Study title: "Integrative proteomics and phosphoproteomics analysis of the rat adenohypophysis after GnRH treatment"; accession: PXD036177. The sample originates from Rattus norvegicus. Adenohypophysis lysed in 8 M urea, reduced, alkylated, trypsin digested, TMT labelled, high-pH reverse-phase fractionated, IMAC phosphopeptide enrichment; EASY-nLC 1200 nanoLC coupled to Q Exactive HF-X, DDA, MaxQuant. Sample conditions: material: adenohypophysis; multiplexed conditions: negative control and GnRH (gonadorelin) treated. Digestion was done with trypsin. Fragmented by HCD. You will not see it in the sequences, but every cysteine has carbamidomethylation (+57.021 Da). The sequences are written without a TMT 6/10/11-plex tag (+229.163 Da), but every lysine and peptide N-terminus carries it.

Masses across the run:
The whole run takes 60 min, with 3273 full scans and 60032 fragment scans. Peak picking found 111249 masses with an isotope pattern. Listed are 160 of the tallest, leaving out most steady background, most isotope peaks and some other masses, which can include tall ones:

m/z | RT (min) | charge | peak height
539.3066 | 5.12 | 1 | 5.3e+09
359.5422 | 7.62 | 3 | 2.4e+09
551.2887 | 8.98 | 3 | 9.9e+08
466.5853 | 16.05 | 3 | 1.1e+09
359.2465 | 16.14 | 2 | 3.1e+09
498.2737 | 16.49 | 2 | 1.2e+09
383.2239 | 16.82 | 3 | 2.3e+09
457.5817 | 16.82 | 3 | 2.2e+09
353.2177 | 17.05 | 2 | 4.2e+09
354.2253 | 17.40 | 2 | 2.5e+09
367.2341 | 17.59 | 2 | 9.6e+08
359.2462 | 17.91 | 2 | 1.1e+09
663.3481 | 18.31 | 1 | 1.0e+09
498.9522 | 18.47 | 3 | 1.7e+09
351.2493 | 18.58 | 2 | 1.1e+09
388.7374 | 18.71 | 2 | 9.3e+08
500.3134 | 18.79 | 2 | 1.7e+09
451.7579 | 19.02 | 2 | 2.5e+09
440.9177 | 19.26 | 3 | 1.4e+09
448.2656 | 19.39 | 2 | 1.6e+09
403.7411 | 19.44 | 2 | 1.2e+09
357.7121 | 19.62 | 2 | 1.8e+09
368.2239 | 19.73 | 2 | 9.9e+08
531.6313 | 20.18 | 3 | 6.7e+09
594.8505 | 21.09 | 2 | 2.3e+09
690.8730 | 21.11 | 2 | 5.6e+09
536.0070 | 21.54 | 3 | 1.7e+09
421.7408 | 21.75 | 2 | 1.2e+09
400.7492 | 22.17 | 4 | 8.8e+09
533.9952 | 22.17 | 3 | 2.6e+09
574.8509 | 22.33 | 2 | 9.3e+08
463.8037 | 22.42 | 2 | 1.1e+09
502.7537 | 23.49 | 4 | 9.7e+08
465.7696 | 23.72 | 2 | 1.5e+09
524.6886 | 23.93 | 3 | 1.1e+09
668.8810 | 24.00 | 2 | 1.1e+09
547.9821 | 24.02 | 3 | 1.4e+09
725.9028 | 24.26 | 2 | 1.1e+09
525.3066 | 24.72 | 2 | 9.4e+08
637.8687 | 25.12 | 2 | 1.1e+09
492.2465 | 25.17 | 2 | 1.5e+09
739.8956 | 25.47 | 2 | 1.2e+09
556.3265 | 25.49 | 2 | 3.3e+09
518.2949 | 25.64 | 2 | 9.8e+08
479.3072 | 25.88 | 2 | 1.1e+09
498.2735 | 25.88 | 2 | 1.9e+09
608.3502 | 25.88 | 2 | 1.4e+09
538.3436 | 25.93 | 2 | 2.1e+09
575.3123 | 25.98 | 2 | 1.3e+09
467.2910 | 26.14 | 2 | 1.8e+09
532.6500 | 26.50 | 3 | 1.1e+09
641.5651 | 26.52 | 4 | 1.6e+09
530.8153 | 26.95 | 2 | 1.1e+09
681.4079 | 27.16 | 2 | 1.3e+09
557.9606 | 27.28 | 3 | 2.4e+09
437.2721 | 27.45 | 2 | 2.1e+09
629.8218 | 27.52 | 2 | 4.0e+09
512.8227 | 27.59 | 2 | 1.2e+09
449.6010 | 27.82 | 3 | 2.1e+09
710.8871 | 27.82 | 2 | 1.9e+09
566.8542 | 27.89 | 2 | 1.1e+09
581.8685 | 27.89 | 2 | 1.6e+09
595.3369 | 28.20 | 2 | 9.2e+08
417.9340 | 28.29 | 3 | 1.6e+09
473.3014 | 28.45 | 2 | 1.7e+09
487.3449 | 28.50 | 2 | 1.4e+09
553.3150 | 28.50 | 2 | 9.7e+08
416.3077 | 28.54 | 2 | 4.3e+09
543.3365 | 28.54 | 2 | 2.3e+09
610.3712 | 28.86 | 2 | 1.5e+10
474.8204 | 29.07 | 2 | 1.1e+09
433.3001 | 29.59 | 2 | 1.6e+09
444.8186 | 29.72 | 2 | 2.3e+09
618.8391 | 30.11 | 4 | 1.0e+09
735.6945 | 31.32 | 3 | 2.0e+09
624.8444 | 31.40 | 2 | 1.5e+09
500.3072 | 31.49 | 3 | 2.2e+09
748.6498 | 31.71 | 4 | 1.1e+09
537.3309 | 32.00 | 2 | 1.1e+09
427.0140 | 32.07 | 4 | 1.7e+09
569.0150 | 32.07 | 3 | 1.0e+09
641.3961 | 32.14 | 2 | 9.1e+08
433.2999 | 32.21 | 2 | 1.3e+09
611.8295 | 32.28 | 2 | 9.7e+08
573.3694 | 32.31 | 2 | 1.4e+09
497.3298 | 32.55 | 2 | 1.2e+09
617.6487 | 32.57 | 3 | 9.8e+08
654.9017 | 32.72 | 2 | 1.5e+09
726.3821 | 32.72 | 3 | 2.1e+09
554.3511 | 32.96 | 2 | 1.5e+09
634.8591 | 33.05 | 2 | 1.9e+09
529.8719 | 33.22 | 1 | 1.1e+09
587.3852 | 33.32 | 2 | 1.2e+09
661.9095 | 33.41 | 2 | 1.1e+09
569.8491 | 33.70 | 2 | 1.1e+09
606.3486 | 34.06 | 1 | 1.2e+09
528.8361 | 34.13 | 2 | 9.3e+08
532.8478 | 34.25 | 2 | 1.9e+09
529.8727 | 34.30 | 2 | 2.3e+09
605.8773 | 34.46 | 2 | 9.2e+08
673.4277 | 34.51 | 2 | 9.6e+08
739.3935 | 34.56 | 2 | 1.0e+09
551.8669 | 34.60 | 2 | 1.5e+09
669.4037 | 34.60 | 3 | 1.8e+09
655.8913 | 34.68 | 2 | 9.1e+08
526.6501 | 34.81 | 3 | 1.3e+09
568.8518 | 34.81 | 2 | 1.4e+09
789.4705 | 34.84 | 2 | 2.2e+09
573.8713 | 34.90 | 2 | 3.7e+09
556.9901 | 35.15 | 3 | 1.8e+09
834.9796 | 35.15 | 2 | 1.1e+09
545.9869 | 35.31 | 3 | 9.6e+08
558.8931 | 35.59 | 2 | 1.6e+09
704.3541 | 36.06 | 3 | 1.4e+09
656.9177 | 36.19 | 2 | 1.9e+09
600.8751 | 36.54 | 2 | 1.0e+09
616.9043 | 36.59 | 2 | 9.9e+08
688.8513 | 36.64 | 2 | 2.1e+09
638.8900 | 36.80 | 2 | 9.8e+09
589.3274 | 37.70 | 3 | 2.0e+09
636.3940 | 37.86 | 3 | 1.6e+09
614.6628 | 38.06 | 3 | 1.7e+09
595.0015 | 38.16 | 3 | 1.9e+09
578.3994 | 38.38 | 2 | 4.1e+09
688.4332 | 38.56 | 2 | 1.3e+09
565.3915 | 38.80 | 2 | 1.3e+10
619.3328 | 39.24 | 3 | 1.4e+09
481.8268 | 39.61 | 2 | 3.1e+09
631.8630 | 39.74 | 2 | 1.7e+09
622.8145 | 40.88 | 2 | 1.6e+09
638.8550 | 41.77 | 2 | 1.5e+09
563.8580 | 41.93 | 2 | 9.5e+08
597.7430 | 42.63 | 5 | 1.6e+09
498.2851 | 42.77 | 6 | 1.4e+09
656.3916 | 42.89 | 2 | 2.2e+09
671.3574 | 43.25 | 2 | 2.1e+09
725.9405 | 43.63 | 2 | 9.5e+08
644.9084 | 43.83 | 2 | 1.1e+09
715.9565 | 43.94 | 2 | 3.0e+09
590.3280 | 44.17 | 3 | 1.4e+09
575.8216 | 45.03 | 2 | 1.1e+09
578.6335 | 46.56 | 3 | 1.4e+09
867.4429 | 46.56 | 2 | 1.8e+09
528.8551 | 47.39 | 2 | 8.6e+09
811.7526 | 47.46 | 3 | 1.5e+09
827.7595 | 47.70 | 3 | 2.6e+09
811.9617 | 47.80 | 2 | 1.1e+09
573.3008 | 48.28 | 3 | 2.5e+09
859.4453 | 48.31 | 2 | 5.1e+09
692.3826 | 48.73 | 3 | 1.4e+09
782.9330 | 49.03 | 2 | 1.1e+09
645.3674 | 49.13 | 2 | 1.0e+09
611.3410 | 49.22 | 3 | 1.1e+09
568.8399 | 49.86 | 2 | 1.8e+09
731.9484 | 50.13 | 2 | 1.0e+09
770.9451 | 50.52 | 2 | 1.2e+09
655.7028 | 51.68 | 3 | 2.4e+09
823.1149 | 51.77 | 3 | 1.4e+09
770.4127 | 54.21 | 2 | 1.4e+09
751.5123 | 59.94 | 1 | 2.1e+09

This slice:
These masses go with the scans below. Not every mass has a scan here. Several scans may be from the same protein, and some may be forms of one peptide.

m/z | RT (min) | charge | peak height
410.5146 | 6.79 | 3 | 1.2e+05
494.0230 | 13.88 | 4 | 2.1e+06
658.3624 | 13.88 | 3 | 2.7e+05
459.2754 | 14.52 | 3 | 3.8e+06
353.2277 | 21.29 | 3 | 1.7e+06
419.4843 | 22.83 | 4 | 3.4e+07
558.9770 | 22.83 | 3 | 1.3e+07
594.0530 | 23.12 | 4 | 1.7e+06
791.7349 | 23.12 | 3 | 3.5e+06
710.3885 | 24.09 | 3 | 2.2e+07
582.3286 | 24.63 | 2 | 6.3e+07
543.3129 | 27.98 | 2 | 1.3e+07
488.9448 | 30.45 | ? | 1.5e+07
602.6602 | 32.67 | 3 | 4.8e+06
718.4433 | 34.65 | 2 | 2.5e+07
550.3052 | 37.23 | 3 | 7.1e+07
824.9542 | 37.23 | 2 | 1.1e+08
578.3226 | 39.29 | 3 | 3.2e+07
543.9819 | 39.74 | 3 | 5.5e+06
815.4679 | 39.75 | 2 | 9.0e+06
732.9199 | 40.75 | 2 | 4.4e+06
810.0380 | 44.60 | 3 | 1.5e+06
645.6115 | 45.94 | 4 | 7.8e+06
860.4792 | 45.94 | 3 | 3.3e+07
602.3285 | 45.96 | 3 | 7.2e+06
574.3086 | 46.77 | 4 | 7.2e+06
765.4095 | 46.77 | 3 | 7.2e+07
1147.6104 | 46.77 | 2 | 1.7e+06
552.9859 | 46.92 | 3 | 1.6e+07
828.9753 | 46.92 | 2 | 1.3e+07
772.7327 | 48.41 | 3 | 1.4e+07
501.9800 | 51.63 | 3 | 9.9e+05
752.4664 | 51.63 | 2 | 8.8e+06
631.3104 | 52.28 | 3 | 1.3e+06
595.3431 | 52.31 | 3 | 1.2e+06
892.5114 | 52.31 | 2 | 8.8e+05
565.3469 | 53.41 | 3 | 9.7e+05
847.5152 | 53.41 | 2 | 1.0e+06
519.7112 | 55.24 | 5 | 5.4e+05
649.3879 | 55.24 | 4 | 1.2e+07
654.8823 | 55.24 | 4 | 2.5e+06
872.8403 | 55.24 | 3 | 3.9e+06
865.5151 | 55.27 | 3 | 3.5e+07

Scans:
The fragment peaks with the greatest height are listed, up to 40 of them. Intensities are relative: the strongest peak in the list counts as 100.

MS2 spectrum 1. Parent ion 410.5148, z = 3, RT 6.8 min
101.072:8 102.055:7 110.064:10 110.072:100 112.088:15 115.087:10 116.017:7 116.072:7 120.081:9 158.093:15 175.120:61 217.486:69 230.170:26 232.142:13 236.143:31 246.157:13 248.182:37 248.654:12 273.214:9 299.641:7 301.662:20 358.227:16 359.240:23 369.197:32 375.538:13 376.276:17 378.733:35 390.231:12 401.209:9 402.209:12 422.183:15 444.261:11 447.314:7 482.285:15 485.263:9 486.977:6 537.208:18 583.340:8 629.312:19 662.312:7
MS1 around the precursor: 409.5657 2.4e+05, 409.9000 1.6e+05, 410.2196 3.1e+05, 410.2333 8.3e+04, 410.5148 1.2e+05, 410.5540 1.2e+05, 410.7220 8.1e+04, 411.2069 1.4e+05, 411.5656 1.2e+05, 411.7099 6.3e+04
Matched peaks: no assignments
Candidate peptides: unidentified

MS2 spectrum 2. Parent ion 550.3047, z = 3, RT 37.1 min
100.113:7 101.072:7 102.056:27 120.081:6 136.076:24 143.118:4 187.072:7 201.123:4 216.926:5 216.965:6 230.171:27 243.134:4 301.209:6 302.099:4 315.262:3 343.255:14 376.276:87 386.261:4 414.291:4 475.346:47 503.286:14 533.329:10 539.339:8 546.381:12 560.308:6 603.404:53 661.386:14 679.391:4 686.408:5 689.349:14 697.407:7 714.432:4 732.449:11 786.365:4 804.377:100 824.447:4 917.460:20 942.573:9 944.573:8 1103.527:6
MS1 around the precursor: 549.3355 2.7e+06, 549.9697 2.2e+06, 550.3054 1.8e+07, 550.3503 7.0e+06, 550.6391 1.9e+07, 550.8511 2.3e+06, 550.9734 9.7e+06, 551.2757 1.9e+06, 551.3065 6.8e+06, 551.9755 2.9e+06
Matched peaks:
y1 +K	376.276
y2 +V	475.346
y3 +A	546.381
y4 +G	603.404
y5 +E	732.449
b1 +I	343.255
b2 +C	503.286
b3 +G	560.308
b4 +E	689.349
b5 +D	804.377
b6 +L	917.460
b8 +EG	1103.527
y5-H2O	714.432
b5-H2O	786.365
a1	315.262
internal-GE	187.072
internal-LE	243.134
internal-GED	302.099
immonium E	102.056
cleaved tag	230.171
Candidate peptides:
1) ICGEDLEGAVK: 0.99
Protein: Endosome-lysosome associated apoptosis and autophagy regulator 1 (Elapor1, F1MAB2)

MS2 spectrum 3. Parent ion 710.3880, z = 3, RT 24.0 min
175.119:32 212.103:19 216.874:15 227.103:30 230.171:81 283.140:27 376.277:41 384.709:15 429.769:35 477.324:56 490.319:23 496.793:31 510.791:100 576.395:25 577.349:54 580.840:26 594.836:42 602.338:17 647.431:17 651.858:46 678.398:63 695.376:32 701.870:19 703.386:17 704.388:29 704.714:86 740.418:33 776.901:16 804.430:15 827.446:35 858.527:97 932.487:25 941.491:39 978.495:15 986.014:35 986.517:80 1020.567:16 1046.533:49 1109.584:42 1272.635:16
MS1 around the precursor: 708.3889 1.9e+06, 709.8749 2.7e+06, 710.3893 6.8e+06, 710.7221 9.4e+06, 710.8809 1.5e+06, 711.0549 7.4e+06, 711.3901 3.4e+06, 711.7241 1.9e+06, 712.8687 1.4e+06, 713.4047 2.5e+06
Matched peaks:
y1 +K	376.277
y2 +N	490.319
y3 +S	577.349
y4 +Y	740.418
y5 +S	827.446
y6 +N	941.491
y8 +PA	1109.584
b4	1020.567
b4++	510.791
b6++ +PA	594.836
b7++ +N	651.858
b8++ +S	695.376
b9++ +Y	776.901
p-H2O+++	704.388
p-NH3+++	704.714
internal-PAN	283.140
cleaved tag	230.171
Candidate peptides:
1) CKLCPANSYSNK: 0.99
Protein: Endosome-lysosome associated apoptosis and autophagy regulator 1 (Elapor1, F1MAB2)

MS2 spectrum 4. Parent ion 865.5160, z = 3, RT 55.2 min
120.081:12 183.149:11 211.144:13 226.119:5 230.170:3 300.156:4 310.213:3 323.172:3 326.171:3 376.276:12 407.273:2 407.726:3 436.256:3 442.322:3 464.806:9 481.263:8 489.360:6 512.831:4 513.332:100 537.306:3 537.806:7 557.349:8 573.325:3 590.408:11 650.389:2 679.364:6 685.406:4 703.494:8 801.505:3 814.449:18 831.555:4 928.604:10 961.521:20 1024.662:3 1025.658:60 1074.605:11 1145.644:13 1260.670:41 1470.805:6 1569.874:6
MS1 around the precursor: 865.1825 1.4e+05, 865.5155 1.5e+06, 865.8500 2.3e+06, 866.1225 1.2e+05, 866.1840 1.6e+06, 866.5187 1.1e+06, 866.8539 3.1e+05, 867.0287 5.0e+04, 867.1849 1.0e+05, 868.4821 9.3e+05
Matched peaks:
y1 +K	376.276
y2 +I	489.360
y3 +T	590.408
y4 +L	703.494
y5 +Q	831.555
y6 +P	928.604
y6++	464.806
y7 +P	1025.658
y7++	513.332
b2 +LV	442.322
b3 +D	557.349
b4 +Q	685.406
b5 +E	814.449
b6 +F	961.521
b7 +L	1074.605
b8 +A	1145.644
b9 +D	1260.670
b11 +PL	1470.805
b12 +V	1569.874
y5-H2O++	407.273
internal-PL-CO	183.149
internal-PL	211.144
internal-PQ	226.119
internal-LAD	300.156
internal-PLV	310.213
internal-PPQ	323.172
internal-DPL	326.171
internal-PPQL	436.256
internal-PPQLT	537.306
internal-PPQLTI	650.389
immonium F	120.081
cleaved tag	230.170
Candidate peptides:
1) LVDQEFLADPLVPPQLTIK: 0.99
Protein: NADH-ubiquinone oxidoreductase 75 kDa subunit, mitochondrial (Ndufs1, Q66HF1)

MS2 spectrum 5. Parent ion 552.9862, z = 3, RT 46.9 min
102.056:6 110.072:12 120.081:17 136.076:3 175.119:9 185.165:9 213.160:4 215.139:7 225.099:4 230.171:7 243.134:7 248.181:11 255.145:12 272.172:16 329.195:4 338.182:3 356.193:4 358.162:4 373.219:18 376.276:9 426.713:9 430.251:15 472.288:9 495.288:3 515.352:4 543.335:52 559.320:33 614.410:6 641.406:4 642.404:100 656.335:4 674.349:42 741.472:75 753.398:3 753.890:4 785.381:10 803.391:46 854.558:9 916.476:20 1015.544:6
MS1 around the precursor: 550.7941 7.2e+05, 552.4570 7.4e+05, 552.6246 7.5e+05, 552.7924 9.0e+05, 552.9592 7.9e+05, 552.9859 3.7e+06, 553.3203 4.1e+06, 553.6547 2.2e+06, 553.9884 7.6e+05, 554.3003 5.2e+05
Matched peaks:
y1 +R	175.119
y2 +P	272.172
y3 +T	373.219
y4 +V	472.288
y5 +S	559.320
y6 +D	674.349
y7 +E	803.391
y8 +I	916.476
y9 +V	1015.544
b2 +AE	430.251
b3 +L	543.335
b4 +V	642.404
b5 +V	741.472
b6 +I	854.558
y2-NH3	255.145
y3-NH3	356.193
y6-H2O	656.335
y7-H2O	785.381
a4	614.410
internal-LV-CO	185.165
internal-LV	213.160
internal-EL-CO	215.139
internal-EL	243.134
internal-IED	358.162
immonium E	102.056
cleaved tag	230.171
Candidate peptides:
1) AELVVIEDSVTPR: 0.99
Protein: Paralemmin-1 (Palm, Q920Q0)

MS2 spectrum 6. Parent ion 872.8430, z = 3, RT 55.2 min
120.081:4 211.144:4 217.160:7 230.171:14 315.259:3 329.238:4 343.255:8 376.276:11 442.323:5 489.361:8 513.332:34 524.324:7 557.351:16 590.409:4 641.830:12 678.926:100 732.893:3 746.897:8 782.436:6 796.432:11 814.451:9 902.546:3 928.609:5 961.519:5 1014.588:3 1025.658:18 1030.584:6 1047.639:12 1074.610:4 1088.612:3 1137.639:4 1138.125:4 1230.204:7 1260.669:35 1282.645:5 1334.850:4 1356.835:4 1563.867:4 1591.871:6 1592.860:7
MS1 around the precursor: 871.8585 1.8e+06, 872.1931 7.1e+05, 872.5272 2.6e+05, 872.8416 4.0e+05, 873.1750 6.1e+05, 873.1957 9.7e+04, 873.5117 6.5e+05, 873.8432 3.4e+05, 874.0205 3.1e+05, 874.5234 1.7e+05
Matched peaks: no assignments
Candidate peptides: no confident match

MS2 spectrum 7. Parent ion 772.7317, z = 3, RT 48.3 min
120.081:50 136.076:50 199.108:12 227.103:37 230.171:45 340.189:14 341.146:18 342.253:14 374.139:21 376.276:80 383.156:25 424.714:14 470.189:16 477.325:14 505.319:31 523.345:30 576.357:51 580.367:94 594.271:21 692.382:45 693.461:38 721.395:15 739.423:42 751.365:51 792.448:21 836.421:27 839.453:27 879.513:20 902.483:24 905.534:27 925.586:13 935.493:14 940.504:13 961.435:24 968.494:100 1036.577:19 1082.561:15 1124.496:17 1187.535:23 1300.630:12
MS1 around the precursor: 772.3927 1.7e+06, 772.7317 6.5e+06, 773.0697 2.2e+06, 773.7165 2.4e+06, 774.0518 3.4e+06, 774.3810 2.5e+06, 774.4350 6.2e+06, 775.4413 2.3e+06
Matched peaks:
y1 +K	376.276
y2 +F	523.345
y3 +G	580.367
y6 +GEL	879.513
b4	692.382
b5 +F	839.453
b6 +E	968.494
a6	940.504
internal-EP-CO	199.108
internal-EP	227.103
internal-PEN	341.146
internal-EPEN	470.189
immonium F	120.081
immonium Y	136.076
cleaved tag	230.171
Candidate peptides:
1) ALYDFEPENEGELGFK: 0.99
Protein: Endophilin-A1 (Sh3gl2, O35179)
Probable co-eluting peptide: FMQDPM(ox)EIFVDDETK, 3+, precursor 773.72. Ions: y2 477.325, y4 721.395, b4 751.365, y5 836.421, y6 935.493, y7 1082.561, b7 1124.496

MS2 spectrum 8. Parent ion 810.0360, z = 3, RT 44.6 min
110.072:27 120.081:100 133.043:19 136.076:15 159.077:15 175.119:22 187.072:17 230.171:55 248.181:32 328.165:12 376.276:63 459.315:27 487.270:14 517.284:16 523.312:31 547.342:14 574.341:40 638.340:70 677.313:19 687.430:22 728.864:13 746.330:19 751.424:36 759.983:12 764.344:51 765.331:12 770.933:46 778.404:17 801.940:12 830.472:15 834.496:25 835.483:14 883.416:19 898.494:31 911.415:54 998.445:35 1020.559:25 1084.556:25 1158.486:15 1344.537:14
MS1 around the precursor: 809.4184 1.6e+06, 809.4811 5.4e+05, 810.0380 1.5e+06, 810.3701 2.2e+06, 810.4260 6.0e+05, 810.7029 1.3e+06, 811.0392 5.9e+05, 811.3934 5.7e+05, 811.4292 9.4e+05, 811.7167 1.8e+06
Matched peaks:
y1 +K	376.276
y2 +M(ox)	523.312
y3 +D	638.340
y4 +L	751.424
y5 +F	898.494
y7 +GE	1084.556
b3 +GTE	517.284
b4 +C	677.313
b5 +S	764.344
b6 +F	911.415
b7 +S	998.445
b8 +C	1158.486
b10 +N(deam)A	1344.537
y2-CH4SO	459.315
y3-CH4SO	574.341
y4-CH4SO	687.430
y5-CH4SO	834.496
y7-CH4SO	1020.559
b5-H2O	746.330
a6	883.416
internal-N(deam)A-CO	159.077
internal-N(deam)A	187.072
immonium F	120.081
immonium C(cam)	133.043
cleaved tag	230.171
Candidate peptides:
1) GTECSFSCN(deam)AGEFLDM(ox)K: 0.90
Protein: Endosome-lysosome associated apoptosis and autophagy regulator 1 (Elapor1, F1MAB2)

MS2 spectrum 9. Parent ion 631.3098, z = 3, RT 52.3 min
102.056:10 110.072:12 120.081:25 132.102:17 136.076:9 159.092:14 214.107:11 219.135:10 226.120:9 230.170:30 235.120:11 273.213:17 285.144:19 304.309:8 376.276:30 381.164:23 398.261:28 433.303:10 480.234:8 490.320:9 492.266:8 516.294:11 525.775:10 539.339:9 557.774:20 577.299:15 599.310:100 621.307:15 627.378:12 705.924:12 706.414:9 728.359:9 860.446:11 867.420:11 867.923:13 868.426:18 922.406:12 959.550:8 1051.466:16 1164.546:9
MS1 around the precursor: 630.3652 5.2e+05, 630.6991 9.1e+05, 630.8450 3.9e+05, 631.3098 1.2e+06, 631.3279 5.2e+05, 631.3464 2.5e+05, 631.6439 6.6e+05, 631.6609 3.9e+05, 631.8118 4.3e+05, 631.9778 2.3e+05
Matched peaks:
y1 +L	132.102
y2 +S	219.135
y7	728.359
b2 +FD	492.266
b3 +E	621.307
b5 +WD	922.406
b6 +E	1051.466
b7 +L	1164.546
immonium E	102.056
immonium H	110.072
immonium F	120.081
immonium W	159.092
cleaved tag	230.170
Candidate peptides:
1) FDEWDELPHGFASL: 0.99
Protein: Endosome-lysosome associated apoptosis and autophagy regulator 1 (Elapor1, F1MAB2)

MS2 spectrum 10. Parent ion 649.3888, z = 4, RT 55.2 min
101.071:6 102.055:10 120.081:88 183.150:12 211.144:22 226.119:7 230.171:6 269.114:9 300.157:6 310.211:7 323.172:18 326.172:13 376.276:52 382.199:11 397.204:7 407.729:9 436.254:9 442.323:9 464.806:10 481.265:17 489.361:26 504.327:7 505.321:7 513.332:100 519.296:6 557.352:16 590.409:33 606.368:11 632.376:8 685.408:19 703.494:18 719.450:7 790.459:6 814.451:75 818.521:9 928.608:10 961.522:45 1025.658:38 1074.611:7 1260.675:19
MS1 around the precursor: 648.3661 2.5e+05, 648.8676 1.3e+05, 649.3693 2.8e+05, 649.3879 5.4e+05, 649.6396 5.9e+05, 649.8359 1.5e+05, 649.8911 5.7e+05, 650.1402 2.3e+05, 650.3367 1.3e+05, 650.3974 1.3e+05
The same neutral mass as scan 4, at another charge and at about the same time. The peaks in common include scan 4's y1, y2, y3, y4, y6, y6++, y7 and y7++.
Matched peaks:
y1 +K	376.276
y2 +I	489.361
y3 +T	590.409
y4 +L	703.494
y6 +PQ	928.608
y6++	464.806
y7 +P	1025.658
y7++	513.332
b2 +LV	442.323
b3 +D	557.352
b4 +Q	685.408
b5 +E	814.451
b6 +F	961.522
b7 +L	1074.611
b9 +AD	1260.675
y7-H2O++	504.327
internal-PL-CO	183.150
internal-PL	211.144
internal-PQ	226.119
internal-LAD	300.157
internal-PLV	310.211
internal-PPQ	323.172
internal-DPL	326.172
internal-PPQL	436.254
internal-PLVPPQ	632.376
immonium Q	101.071
immonium E	102.055
immonium F	120.081
cleaved tag	230.171
Candidate peptides:
1) LVDQEFLADPLVPPQLTIK: 0.99
Protein: NADH-ubiquinone oxidoreductase 75 kDa subunit, mitochondrial (Ndufs1, Q66HF1)

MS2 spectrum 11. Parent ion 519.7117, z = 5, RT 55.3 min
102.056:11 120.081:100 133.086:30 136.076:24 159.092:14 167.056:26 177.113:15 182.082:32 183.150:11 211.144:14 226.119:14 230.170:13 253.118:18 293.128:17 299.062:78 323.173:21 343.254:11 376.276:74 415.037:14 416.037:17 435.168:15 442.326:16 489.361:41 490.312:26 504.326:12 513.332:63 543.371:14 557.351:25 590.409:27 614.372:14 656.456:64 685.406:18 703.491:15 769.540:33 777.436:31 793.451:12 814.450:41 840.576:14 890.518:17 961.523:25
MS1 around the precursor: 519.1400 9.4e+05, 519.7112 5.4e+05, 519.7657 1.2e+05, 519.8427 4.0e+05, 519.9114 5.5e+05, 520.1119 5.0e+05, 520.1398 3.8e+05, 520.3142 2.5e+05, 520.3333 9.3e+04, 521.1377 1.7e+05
Same neutral mass as scan 10, in a different charge state and at about the same time. Shared peaks include scan 10's b4, b5, b6, y1, y2, y3, y4 and y7++.
Matched peaks:
y1 +K	376.276
y2 +I	489.361
y3 +T	590.409
y4 +L	703.491
y7++ +PPQ	513.332
b1 +L	343.254
b2 +V	442.326
b3 +D	557.351
b4 +Q	685.406
b5 +E	814.450
b6 +F	961.523
y7-H2O++	504.326
internal-PL-CO	183.150
internal-PL	211.144
internal-PQ	226.119
internal-PPQ	323.173
immonium E	102.056
immonium F	120.081
cleaved tag	230.170
Candidate peptides:
1) LVDQEFLADPLVPPQLTIK: 0.99
Protein: NADH-ubiquinone oxidoreductase 75 kDa subunit, mitochondrial (Ndufs1, Q66HF1)

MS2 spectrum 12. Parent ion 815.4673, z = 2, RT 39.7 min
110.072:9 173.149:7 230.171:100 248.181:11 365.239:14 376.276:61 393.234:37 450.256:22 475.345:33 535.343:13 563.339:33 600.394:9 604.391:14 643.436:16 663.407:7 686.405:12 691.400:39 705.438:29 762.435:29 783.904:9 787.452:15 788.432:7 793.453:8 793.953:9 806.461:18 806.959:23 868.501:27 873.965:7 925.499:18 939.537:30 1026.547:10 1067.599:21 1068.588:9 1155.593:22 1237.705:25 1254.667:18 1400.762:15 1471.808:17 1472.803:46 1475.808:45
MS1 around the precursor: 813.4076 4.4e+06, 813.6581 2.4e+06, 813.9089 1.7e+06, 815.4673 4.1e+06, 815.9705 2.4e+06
Matched peaks:
y1 +K	376.276
y2 +V	475.345
y3 +E	604.391
y4 +T	705.438
y5 +Y	868.501
y6 +A	939.537
y7 +Q	1067.599
y9 +GL	1237.705
b1 +Y	393.234
b2 +G	450.256
b3 +L	563.339
b4 +Q	691.400
b5 +A	762.435
b6 +Y	925.499
b7 +T	1026.547
b8 +E	1155.593
b9 +V	1254.667
a1	365.239
a3	535.343
a4	663.407
p-H2O++	806.461
p-NH3++	806.959
cleaved tag	230.171
Candidate peptides:
1) YGLQAYTEVK: 0.99
Protein: Aldehyde dehydrogenase, mitochondrial (Aldh2, P11884)

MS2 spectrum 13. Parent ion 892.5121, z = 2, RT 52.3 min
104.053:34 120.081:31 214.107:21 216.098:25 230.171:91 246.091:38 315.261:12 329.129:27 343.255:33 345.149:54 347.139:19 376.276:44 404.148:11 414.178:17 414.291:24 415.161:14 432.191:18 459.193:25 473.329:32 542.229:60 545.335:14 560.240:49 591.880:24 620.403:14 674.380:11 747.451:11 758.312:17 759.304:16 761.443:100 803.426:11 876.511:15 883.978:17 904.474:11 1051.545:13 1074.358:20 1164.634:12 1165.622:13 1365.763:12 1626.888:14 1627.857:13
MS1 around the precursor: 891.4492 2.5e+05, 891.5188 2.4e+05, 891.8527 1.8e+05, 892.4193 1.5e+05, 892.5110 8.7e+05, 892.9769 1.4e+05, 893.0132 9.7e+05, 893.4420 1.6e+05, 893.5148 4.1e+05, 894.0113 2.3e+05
Matched peaks:
y3 +KPF	620.403
b1 +L	343.255
b2 +A	414.291
b3 +M	545.335
b4 +E	674.380
b5 +E	803.426
b6 +T	904.474
b7 +F	1051.545
b8 +L	1164.634
b9++ +K	761.443
a1	315.261
immonium M	104.053
immonium F	120.081
cleaved tag	230.171
Candidate peptides:
1) LAMEETFLKPF: 0.99
Protein: Atlastin-1 (Atl1, Q6PST4)

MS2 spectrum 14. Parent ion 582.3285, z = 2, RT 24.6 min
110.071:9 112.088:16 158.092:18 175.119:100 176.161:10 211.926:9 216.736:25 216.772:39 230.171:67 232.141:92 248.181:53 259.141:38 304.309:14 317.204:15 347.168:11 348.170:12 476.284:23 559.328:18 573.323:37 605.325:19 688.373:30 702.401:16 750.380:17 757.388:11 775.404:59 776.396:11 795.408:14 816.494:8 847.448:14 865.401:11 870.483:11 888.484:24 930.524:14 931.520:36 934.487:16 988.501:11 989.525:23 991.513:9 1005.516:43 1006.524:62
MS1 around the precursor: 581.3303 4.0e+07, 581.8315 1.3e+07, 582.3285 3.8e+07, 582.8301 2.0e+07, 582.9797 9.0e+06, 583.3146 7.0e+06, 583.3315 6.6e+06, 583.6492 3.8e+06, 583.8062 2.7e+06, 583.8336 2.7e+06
Matched peaks:
y1 +R	175.119
y4 +SIT	476.284
y5 +E	605.325
y7 +LE	847.448
b1 +S	317.204
b3 +LE	559.328
b4 +E	688.373
b5 +S	775.404
b6 +I	888.484
b7 +T	989.525
y1-NH3	158.092
y2-NH3	259.141
b5-H2O	757.388
b6-H2O	870.483
p-H2O++	573.323
immonium R-NH3	112.088
cleaved tag	230.171
Candidate peptides:
1) SLEESITR: 0.99
Protein: Paralemmin-1 (Palm, Q920Q0)

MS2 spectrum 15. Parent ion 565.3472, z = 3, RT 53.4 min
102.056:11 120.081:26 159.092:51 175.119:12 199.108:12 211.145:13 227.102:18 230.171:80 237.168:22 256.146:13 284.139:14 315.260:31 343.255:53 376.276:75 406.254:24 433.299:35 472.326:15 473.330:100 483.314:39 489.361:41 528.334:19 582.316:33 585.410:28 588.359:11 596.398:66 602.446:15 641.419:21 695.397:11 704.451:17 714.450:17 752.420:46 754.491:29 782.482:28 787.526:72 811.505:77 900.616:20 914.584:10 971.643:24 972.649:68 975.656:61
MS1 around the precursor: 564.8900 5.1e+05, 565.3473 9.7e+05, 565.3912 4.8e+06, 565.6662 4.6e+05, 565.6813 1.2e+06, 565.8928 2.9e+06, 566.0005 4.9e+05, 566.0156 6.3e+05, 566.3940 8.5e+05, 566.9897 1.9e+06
Matched peaks:
y1 +R	175.119
y4 +ALL	472.326
y5 +L	585.410
y6 +E	714.450
y7 +P	811.505
y7++	406.254
b3 +PGV	483.314
b4 +I	596.398
b5 +W	782.482
immonium E	102.056
immonium W	159.092
cleaved tag	230.171
Candidate peptides:
1) PGVIWTPELALLR: 0.99
Protein: Tetratricopeptide repeat protein 27 (Ttc27, D3ZTG2)

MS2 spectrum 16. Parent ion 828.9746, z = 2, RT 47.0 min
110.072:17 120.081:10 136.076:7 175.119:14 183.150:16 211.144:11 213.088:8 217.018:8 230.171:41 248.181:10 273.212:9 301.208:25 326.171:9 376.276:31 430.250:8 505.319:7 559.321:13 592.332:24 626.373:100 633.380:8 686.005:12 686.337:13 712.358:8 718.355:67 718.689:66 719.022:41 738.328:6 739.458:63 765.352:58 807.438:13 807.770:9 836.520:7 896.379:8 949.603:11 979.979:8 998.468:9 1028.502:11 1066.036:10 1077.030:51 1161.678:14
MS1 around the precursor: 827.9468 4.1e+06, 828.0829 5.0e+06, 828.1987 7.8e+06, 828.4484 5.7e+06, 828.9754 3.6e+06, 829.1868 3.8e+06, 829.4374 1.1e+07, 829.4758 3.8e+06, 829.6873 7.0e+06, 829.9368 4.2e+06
The same neutral mass as scan 5, in a different charge state and at about the same time. Shared peaks include that scan's b2, y1 and y5.
Matched peaks:
y1 +R	175.119
y5	559.321
b1 +A	301.208
b2 +E	430.250
a1	273.212
cleaved tag	230.171
Candidate peptides:
1) AELVVIEDSVTPR: 0.90
Protein: Paralemmin-1 (Palm, Q920Q0)

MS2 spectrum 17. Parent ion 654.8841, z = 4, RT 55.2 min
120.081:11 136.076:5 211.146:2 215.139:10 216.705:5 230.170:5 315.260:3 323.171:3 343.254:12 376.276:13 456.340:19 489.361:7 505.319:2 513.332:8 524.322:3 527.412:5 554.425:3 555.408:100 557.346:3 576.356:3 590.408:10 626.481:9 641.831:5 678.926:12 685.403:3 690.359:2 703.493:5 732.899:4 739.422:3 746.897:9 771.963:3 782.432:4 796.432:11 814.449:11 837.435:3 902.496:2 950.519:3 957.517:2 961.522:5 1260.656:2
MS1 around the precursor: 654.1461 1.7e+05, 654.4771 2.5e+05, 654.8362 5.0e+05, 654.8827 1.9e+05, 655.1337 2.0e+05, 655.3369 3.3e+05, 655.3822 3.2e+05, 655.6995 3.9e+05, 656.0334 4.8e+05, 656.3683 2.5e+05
Matched peaks: no assignments
Candidate peptides: unidentified

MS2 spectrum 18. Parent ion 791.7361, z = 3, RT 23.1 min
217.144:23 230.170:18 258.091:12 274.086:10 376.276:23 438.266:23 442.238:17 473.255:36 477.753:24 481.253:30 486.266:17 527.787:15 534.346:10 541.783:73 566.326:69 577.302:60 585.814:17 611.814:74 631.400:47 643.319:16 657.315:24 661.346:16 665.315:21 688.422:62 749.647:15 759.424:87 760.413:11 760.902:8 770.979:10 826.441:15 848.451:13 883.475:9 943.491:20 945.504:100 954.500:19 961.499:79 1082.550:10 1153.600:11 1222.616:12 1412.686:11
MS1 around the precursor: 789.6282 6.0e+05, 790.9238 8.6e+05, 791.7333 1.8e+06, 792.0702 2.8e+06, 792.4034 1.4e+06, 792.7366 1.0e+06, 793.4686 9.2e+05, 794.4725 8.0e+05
Matched peaks:
y1 +K	376.276
y3 +GT	534.346
y4 +P	631.400
y5 +G	688.422
y6 +C	848.451
y7 +P(ox)	961.499
y7++	481.253
b2 +AH	438.266
b3 +Q	566.326
b5 +PY	826.441
b6++ +G	442.238
b7 +A	954.500
b7++	477.753
b8 +Q	1082.550
b8++	541.783
b9 +A	1153.600
b9++	577.302
b10++ +C	657.315
b11 +V	1412.686
y7-H2O	943.491
internal-P(ox)C	274.086
cleaved tag	230.170
Candidate peptides:
1) AHQPYGAQACVP(ox)CGPGTK: 0.90
Protein: Endosome-lysosome associated apoptosis and autophagy regulator 1 (Elapor1, F1MAB2)

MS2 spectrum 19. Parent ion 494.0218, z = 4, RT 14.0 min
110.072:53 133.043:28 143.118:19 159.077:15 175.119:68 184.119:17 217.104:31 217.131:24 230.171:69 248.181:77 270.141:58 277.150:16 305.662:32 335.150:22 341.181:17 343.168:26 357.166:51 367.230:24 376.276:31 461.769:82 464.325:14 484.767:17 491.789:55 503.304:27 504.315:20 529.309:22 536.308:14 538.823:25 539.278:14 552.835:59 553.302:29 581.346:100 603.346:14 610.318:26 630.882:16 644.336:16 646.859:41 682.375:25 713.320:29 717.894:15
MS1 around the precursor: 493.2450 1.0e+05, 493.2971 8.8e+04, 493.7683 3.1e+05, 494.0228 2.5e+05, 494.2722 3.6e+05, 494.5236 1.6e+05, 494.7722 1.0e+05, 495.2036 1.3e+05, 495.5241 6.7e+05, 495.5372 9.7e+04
Matched peaks:
y1 +K	376.276
y2 +C	536.308
y4++ +NK	504.315
y5++ +P	552.835
y6++ +G	581.346
y7++ +V	630.882
b1 +H	367.230
b1++	184.119
b3 +GE	553.302
b3++	277.150
b4 +C	713.320
b4++	357.166
immonium H	110.072
immonium C(cam)	133.043
cleaved tag	230.171
Candidate peptides:
1) HGECVGPNKCK: 0.99
Protein: Nephronectin (Npnt, A0A0G2K8C1)

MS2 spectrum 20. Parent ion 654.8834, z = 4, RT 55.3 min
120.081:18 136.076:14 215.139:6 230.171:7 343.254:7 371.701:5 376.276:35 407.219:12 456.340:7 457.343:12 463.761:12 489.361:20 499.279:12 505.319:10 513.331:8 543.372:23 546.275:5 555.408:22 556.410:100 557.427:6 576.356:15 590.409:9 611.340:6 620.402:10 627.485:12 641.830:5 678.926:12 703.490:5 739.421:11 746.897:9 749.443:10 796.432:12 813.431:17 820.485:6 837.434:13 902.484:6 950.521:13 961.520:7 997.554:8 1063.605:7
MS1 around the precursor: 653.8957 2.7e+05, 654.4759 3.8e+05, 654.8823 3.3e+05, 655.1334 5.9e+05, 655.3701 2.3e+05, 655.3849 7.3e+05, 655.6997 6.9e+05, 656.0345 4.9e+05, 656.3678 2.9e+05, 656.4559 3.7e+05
Matched peaks:
y1 +K	376.276
y2 +I	489.361
y3 +T	590.409
y4 +L	703.490
y7++ +PPQ	513.331
b1 +L	343.254
b6	961.520
immonium F	120.081
cleaved tag	230.171
Candidate peptides:
1) LVDQEFLADPLVPPQLTIK with a sodium ion in place of a proton (+21.982 Da) (unlocalised): 0.40
Protein: NADH-ubiquinone oxidoreductase 75 kDa subunit, mitochondrial (Ndufs1, Q66HF1), if the peptide is right

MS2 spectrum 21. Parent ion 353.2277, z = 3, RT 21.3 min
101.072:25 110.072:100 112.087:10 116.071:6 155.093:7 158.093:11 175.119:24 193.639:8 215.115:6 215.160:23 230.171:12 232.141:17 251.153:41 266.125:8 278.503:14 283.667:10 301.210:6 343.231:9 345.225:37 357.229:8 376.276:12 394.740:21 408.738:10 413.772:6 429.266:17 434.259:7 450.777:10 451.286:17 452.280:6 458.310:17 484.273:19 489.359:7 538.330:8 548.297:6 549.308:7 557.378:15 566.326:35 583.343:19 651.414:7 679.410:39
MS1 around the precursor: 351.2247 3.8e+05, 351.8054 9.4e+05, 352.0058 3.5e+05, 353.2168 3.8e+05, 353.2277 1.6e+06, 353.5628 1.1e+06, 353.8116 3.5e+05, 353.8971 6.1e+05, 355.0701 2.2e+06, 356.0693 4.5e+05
Matched peaks:
y1 +R	175.119
y2 +G	232.141
y3 +L	345.225
y4 +L	458.310
y5 +V	557.378
b1++ +R	193.639
b2++ +D	251.153
b4++ +VL	357.229
b5++ +L	413.772
y1-NH3	158.093
y2-NH3	215.115
b2-NH3	484.273
b3-NH3	583.343
immonium R-NH3	112.087
cleaved tag	230.171
Candidate peptides:
1) RDVLLGR: 0.99
Protein: Zinc finger CCCH-type containing 7B (Zc3h7b, A0ABK0L6W0)

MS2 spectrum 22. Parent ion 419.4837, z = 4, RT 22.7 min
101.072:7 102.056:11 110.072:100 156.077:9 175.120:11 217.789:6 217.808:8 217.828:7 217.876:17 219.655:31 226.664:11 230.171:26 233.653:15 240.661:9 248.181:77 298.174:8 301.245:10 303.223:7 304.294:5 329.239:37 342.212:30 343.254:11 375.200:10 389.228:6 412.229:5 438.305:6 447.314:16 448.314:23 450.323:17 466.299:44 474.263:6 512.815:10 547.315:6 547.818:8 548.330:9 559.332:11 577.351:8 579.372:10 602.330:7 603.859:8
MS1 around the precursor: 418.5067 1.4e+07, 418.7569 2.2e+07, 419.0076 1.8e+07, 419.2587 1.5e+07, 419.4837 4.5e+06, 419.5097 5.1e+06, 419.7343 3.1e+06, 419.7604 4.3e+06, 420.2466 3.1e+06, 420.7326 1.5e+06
Matched peaks:
y1 +R	175.120
y3 +AE	375.200
y4 +V	474.263
y5 +Q	602.330
b1 +L	343.254
b2++ +H	240.661
b3++ +D	298.174
b5++ +VE	412.229
immonium Q	101.072
immonium E	102.056
immonium H	110.072
cleaved tag	230.171
Candidate peptides:
1) LHDVELHQVAER: 0.99
Protein: Guanine nucleotide-binding protein subunit beta-5 (Gnb5, P62882)

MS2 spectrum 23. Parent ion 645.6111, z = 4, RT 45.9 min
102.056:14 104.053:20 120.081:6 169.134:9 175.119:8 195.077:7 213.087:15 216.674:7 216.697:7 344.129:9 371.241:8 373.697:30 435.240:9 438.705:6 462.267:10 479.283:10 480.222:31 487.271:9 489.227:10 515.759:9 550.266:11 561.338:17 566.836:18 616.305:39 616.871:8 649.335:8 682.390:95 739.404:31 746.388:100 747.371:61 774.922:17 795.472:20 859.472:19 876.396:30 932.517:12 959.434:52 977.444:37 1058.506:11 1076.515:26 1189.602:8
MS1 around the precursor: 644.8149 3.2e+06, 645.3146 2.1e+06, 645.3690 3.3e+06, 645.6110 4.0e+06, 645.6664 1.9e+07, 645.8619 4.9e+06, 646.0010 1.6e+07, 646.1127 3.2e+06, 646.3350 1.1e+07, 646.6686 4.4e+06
Matched peaks:
y1 +R	175.119
y4 +VST	462.267
y5 +V	561.338
y9	932.517
b6++	566.836
b9++ +VMD	739.404
b10++ +A	774.922
immonium E	102.056
immonium M	104.053
Candidate peptides:
1) KTESIDVMDAVGSNIVVSTR: 0.90
Protein: NADH-ubiquinone oxidoreductase 75 kDa subunit, mitochondrial (Ndufs1, Q66HF1)
Probable co-eluting peptide: GAEEMETVIPVDIM(ox)R, 3+, precursor 645.67. Ions: y3 435.240, b3 487.271, y4 550.266, y5 649.335, y6 746.388, y7 859.472, b6 876.396, b7 977.444, b8 1076.515, b9 1189.602

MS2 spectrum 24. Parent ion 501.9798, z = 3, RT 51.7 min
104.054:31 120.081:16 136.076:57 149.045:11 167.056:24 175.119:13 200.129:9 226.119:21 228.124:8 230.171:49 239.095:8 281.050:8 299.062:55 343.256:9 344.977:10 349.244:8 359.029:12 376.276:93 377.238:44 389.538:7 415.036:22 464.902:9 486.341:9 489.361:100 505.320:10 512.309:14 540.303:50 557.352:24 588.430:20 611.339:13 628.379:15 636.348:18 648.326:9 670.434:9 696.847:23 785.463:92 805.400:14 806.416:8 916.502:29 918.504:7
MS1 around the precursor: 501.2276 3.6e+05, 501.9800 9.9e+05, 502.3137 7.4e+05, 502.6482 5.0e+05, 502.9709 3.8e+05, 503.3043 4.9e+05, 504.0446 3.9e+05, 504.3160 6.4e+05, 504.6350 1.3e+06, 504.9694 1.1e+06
Matched peaks:
y1 +K	376.276
y2 +L	489.361
y3 +V	588.430
b1 +L	343.256
b3 +VD	557.352
b4 +L	670.434
b5 +D	785.463
b6 +M	916.502
immonium M	104.054
cleaved tag	230.171
Candidate peptides:
1) LVDLDMVLK: 0.99
Protein: Aldehyde dehydrogenase, mitochondrial (Aldh2, P11884)

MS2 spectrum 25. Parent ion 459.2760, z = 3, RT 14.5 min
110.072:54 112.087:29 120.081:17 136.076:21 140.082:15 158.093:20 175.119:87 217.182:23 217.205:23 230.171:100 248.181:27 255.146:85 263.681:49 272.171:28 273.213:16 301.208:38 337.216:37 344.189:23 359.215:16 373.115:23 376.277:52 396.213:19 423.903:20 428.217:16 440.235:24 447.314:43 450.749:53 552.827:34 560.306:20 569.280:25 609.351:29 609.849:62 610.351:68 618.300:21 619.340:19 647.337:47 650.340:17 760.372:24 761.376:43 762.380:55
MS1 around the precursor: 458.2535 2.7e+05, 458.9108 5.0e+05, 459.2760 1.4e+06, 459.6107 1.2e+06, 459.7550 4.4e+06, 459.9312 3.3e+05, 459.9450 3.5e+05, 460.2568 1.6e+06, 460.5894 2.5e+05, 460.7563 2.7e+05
Matched peaks:
y1 +R	175.119
y2 +P	272.171
b1 +E	359.215
b3 +YQ	650.340
b5++ +PK	552.827
y1-NH3	158.093
y2-NH3	255.146
immonium R-NH3	112.087
immonium Y	136.076
cleaved tag	230.171
Candidate peptides:
1) EYQPKPR: 0.95
Protein: Endophilin-A1 (Sh3gl2, O35179)

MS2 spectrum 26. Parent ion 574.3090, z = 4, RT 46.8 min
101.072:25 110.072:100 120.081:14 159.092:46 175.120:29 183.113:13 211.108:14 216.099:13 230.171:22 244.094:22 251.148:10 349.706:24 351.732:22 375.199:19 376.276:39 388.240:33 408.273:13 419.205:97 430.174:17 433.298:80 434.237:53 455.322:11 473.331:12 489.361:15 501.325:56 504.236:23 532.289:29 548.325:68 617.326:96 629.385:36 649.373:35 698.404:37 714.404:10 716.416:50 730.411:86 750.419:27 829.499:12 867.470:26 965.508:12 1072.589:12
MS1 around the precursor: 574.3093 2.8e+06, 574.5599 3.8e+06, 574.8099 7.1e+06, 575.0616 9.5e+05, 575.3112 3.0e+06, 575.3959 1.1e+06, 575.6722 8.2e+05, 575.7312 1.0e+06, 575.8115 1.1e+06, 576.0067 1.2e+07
Matched peaks:
y1 +K	376.276
y2 +G	433.298
y3 +D	548.325
y4 +T	649.373
y5 +T	750.419
y7 +SQ	965.508
b2 +SA	388.240
b3 +L	501.325
b4 +Q	629.385
b5 +S	716.416
b6 +I	829.499
b8 +NE	1072.589
b5-H2O	698.404
a3	473.331
internal-QS	216.099
internal-NE	244.094
internal-NEW	430.174
immonium Q	101.072
immonium W	159.092
cleaved tag	230.171
Candidate peptides:
1) SALQSINEWASQTTDGK: 0.99
Protein: Serpin H1 (Serpinh1, P29457)

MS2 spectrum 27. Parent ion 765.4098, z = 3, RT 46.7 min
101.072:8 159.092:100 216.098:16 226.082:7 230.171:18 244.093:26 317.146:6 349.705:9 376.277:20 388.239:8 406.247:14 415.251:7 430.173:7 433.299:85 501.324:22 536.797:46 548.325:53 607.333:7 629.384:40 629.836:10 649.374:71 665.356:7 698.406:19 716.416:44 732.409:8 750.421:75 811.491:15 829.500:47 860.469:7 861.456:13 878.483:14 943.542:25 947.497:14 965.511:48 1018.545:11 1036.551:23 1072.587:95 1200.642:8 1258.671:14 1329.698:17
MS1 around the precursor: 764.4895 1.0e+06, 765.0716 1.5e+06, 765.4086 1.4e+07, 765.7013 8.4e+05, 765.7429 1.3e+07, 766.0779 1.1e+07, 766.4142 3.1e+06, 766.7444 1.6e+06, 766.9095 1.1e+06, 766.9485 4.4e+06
The same neutral mass as scan 26, at another charge and at about the same time. Recurring here: scan 26's b6, b8, y1, y2, y3, y4, y5 and y7.
Matched peaks:
y1 +K	376.277
y2 +G	433.299
y3 +D	548.325
y4 +T	649.374
y5 +T	750.421
y6 +Q	878.483
y7 +S	965.511
y8 +A	1036.551
b2 +SA	388.239
b3 +L	501.324
b4 +Q	629.384
b5 +S	716.416
b6 +I	829.500
b7 +N	943.542
b8 +E	1072.587
b9 +W	1258.671
b10 +A	1329.698
y5-H2O	732.409
y6-H2O	860.469
y6-NH3	861.456
y7-H2O	947.497
y8-H2O	1018.545
b5-H2O	698.406
b6-H2O	811.491
internal-QS	216.098
internal-NE-H2O	226.082
internal-NE	244.093
internal-SQT	317.146
internal-NEW	430.173
immonium Q	101.072
immonium W	159.092
cleaved tag	230.171
Candidate peptides:
1) SALQSINEWASQTTDGK: 0.99
Protein: Serpin H1 (Serpinh1, P29457)

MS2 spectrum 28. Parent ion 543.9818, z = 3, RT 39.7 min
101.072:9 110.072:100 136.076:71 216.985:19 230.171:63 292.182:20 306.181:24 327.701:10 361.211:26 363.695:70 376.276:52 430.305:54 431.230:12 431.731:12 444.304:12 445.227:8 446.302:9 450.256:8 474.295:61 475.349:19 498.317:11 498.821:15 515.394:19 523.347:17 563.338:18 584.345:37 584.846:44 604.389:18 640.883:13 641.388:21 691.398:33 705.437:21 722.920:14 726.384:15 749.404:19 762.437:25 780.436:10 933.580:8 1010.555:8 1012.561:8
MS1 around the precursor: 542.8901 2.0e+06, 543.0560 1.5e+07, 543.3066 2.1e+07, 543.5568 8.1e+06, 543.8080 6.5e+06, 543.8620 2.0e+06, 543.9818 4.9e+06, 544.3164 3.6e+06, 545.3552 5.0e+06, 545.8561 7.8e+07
Same neutral mass as scan 12, in a different charge state and at about the same time. Recurring here: that scan's b2, b3, b4, b5, y1, y2, y3 and y4.
Matched peaks:
y1 +K	376.276
y2 +V	475.349
y3 +E	604.389
y4 +T	705.437
b2 +YG	450.256
b3 +L	563.338
b4 +Q	691.398
b5 +A	762.437
immonium Q	101.072
immonium Y	136.076
cleaved tag	230.171
Candidate peptides:
1) YGLQAYTEVK: 0.99
Protein: Aldehyde dehydrogenase, mitochondrial (Aldh2, P11884)

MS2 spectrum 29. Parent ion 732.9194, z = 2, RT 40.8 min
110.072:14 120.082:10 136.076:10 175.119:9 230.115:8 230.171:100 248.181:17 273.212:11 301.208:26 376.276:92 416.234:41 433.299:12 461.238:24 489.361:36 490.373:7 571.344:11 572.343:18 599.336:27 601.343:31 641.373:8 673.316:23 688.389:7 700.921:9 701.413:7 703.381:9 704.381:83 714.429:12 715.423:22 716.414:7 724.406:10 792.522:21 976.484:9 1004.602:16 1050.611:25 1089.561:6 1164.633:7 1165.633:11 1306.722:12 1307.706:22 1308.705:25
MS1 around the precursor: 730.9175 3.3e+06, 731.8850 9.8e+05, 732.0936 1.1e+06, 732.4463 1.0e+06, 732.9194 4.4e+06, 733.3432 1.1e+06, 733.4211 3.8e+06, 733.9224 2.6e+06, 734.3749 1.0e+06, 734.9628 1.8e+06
Matched peaks:
y1 +K	376.276
y2 +L	489.361
y5 +GFV	792.522
y7 +PD	1004.602
y8 +C	1164.633
b1 +A	301.208
b2 +C	461.238
b4 +PD	673.316
b7 +GFV	976.484
b8 +L	1089.561
a1	273.212
p-NH3++	724.406
immonium F	120.082
cleaved tag	230.171
Candidate peptides:
1) ACPDGFVLK: 0.99
Protein: Neuronal vesicle trafficking-associated protein 1 (Nsg1, P02683)

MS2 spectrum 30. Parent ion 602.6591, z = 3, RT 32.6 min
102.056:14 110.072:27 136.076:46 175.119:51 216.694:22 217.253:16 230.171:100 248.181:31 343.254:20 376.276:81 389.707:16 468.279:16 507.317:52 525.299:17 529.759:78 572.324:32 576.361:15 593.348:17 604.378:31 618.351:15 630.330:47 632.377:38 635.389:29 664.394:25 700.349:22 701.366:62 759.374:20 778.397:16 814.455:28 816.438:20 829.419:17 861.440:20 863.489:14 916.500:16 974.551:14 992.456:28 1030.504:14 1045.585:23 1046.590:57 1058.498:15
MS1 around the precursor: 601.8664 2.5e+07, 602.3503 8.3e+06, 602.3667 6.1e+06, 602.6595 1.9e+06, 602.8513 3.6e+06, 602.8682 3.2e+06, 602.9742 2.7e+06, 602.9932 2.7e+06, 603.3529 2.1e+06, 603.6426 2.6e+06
Matched peaks:
y1 +K	376.276
y2 +M	507.317
y5 +DLQ	863.489
b2 +TH	468.279
b3 +G	525.299
b8++	529.759
y3-NH3	618.351
b6-H2O++	389.707
immonium H	110.072
cleaved tag	230.171
Candidate peptides:
1) THGPSSFDLQMK: 0.99
Protein: Zinc finger CCCH-type containing 7B (Zc3h7b, A0ABK0L6W0)

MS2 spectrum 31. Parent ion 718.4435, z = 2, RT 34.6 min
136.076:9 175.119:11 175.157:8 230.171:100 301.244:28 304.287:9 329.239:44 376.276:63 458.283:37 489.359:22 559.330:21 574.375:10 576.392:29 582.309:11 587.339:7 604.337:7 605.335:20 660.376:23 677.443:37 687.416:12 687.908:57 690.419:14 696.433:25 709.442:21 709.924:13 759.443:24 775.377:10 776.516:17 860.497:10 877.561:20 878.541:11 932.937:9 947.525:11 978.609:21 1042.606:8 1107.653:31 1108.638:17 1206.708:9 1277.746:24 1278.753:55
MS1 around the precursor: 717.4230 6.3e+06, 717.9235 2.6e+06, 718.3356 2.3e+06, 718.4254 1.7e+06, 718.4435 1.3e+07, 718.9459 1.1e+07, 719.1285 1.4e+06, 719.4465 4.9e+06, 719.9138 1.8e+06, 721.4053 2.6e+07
Matched peaks:
y1 +K	376.276
y2 +L	489.359
y3 +S	576.392
y4 +T	677.443
y5 +V	776.516
y6 +T	877.561
y7 +T	978.609
y8 +E	1107.653
b1 +V	329.239
b2 +E	458.283
b3 +T	559.330
b4 +T	660.376
b5 +V	759.443
b6 +T	860.497
b7 +S	947.525
b8-H2O	1042.606
a1	301.244
p-H2O++	709.442
p-NH3++	709.924
cleaved tag	230.171
Candidate peptides:
1) VETTVTSLK: 0.99
Protein: TPD52 like 1 (Tpd52l1, A0A8I6G8U7)

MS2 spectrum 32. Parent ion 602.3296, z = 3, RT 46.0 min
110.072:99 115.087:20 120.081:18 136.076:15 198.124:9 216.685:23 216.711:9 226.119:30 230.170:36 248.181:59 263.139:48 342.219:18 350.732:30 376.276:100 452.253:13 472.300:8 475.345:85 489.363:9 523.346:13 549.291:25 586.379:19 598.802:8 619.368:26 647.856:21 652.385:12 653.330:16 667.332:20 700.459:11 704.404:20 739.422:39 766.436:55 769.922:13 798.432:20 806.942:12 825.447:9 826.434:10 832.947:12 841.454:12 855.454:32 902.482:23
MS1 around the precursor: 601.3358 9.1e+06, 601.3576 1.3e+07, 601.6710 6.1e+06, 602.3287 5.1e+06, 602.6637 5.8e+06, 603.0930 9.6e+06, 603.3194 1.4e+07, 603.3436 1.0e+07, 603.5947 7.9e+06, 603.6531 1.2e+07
Matched peaks:
y1 +K	376.276
y2 +F	523.346
y3 +E	652.385
y4 +S	739.422
y5 +Y	902.482
b2 +EI	472.300
b3 +F	619.368
b4 +F	766.436
b5++ +H	452.253
immonium H	110.072
immonium F	120.081
immonium Y	136.076
cleaved tag	230.170
Candidate peptides:
1) EIFFHYSEFK: 0.99
Protein: Cold shock domain-containing protein E1 (Csde1, P18395)

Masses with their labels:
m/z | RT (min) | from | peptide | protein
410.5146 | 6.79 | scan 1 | unlabelled | -
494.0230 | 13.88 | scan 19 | HGECVGPNKCK | Npnt
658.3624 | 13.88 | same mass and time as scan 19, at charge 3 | HGECVGPNKCK | Npnt
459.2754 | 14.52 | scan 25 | EYQPKPR | Sh3gl2
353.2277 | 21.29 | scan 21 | RDVLLGR | Zc3h7b
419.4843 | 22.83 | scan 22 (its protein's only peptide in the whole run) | LHDVELHQVAER | Gnb5 (rests on one peptide)
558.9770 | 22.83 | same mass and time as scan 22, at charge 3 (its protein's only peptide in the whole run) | LHDVELHQVAER | Gnb5 (rests on one peptide)
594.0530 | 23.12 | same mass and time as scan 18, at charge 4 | AHQPYGAQACVP(ox)CGPGTK | Elapor1
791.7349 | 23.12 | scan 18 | AHQPYGAQACVP(ox)CGPGTK | Elapor1
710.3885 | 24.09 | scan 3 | CKLCPANSYSNK | Elapor1
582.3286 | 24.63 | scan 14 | SLEESITR | Palm
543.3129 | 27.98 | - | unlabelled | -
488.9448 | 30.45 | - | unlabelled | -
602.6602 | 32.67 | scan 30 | THGPSSFDLQMK | Zc3h7b
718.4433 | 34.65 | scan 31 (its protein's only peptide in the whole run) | VETTVTSLK | Tpd52l1 (rests on one peptide)
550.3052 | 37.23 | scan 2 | ICGEDLEGAVK | Elapor1
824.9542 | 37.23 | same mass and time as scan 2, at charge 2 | ICGEDLEGAVK | Elapor1
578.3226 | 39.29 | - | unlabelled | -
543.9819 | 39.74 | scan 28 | YGLQAYTEVK | Aldh2
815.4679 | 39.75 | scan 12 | YGLQAYTEVK | Aldh2
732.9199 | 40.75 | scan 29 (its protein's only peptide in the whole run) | ACPDGFVLK | Nsg1 (rests on one peptide)
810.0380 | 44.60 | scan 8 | GTECSFSCN(deam)AGEFLDM(ox)K | Elapor1
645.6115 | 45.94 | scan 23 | KTESIDVMDAVGSNIVVSTR | Ndufs1
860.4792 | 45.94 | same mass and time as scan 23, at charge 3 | KTESIDVMDAVGSNIVVSTR | Ndufs1
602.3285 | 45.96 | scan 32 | EIFFHYSEFK | Csde1
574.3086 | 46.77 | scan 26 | SALQSINEWASQTTDGK | Serpinh1
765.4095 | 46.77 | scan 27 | SALQSINEWASQTTDGK | Serpinh1
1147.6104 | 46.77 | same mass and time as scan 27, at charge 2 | SALQSINEWASQTTDGK | Serpinh1
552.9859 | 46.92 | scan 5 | AELVVIEDSVTPR | Palm
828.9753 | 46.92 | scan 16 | AELVVIEDSVTPR | Palm
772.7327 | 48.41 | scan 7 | ALYDFEPENEGELGFK | Sh3gl2
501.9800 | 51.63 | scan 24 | LVDLDMVLK | Aldh2
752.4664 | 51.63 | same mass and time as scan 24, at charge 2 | LVDLDMVLK | Aldh2
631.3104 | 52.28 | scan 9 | FDEWDELPHGFASL | Elapor1
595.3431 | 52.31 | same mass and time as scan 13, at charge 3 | LAMEETFLKPF | Atl1
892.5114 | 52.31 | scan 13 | LAMEETFLKPF | Atl1
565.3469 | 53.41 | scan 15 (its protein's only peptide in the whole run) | PGVIWTPELALLR | Ttc27 (rests on one peptide)
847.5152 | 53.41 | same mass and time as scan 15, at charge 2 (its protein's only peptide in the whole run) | PGVIWTPELALLR | Ttc27 (rests on one peptide)
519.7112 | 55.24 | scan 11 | LVDQEFLADPLVPPQLTIK | Ndufs1
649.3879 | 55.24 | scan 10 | LVDQEFLADPLVPPQLTIK | Ndufs1
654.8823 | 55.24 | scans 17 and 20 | LVDQEFLADPLVPPQLTIK with a sodium ion in place of a proton (+21.982 Da) (unlocalised) (only a guess) | Ndufs1, if the peptide is right
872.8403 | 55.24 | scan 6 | unlabelled | -
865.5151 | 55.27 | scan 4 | LVDQEFLADPLVPPQLTIK | Ndufs1

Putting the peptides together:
- Scans 2, 3, 8, 9 and 18: 5 peptides of Endosome-lysosome associated apoptosis and autophagy regulator 1 (Elapor1, F1MAB2). These scans cover residues 88-104, 124-137, 292-303, 359-369 and 629-646 of its 1004 residues.
- Scans 4, 10, 11 and 23: 2 peptides of NADH-ubiquinone oxidoreductase 75 kDa subunit, mitochondrial (Ndufs1, Q66HF1). These scans cover residues 247-266 and 674-692 of its 727 residues. Scan 20 may belong here too.
- Scans 5, 14 and 16: 2 peptides of Paralemmin-1 (Palm, Q920Q0). These scans cover residues 83-90 and 325-337 of its 383 residues.
- Scans 7 and 25: 2 peptides of Endophilin-A1 (Sh3gl2, O35179). These scans cover residues 254-260 and 297-312 of its 352 residues.
- Scans 12, 24 and 28: 2 peptides of Aldehyde dehydrogenase, mitochondrial (Aldh2, P11884). These scans cover residues 138-146 and 499-508 of its 519 residues.
- Scans 21 and 30: 2 peptides of Zinc finger CCCH-type containing 7B (Zc3h7b, A0ABK0L6W0). These scans cover residues 462-468 and 694-705 of its 992 residues.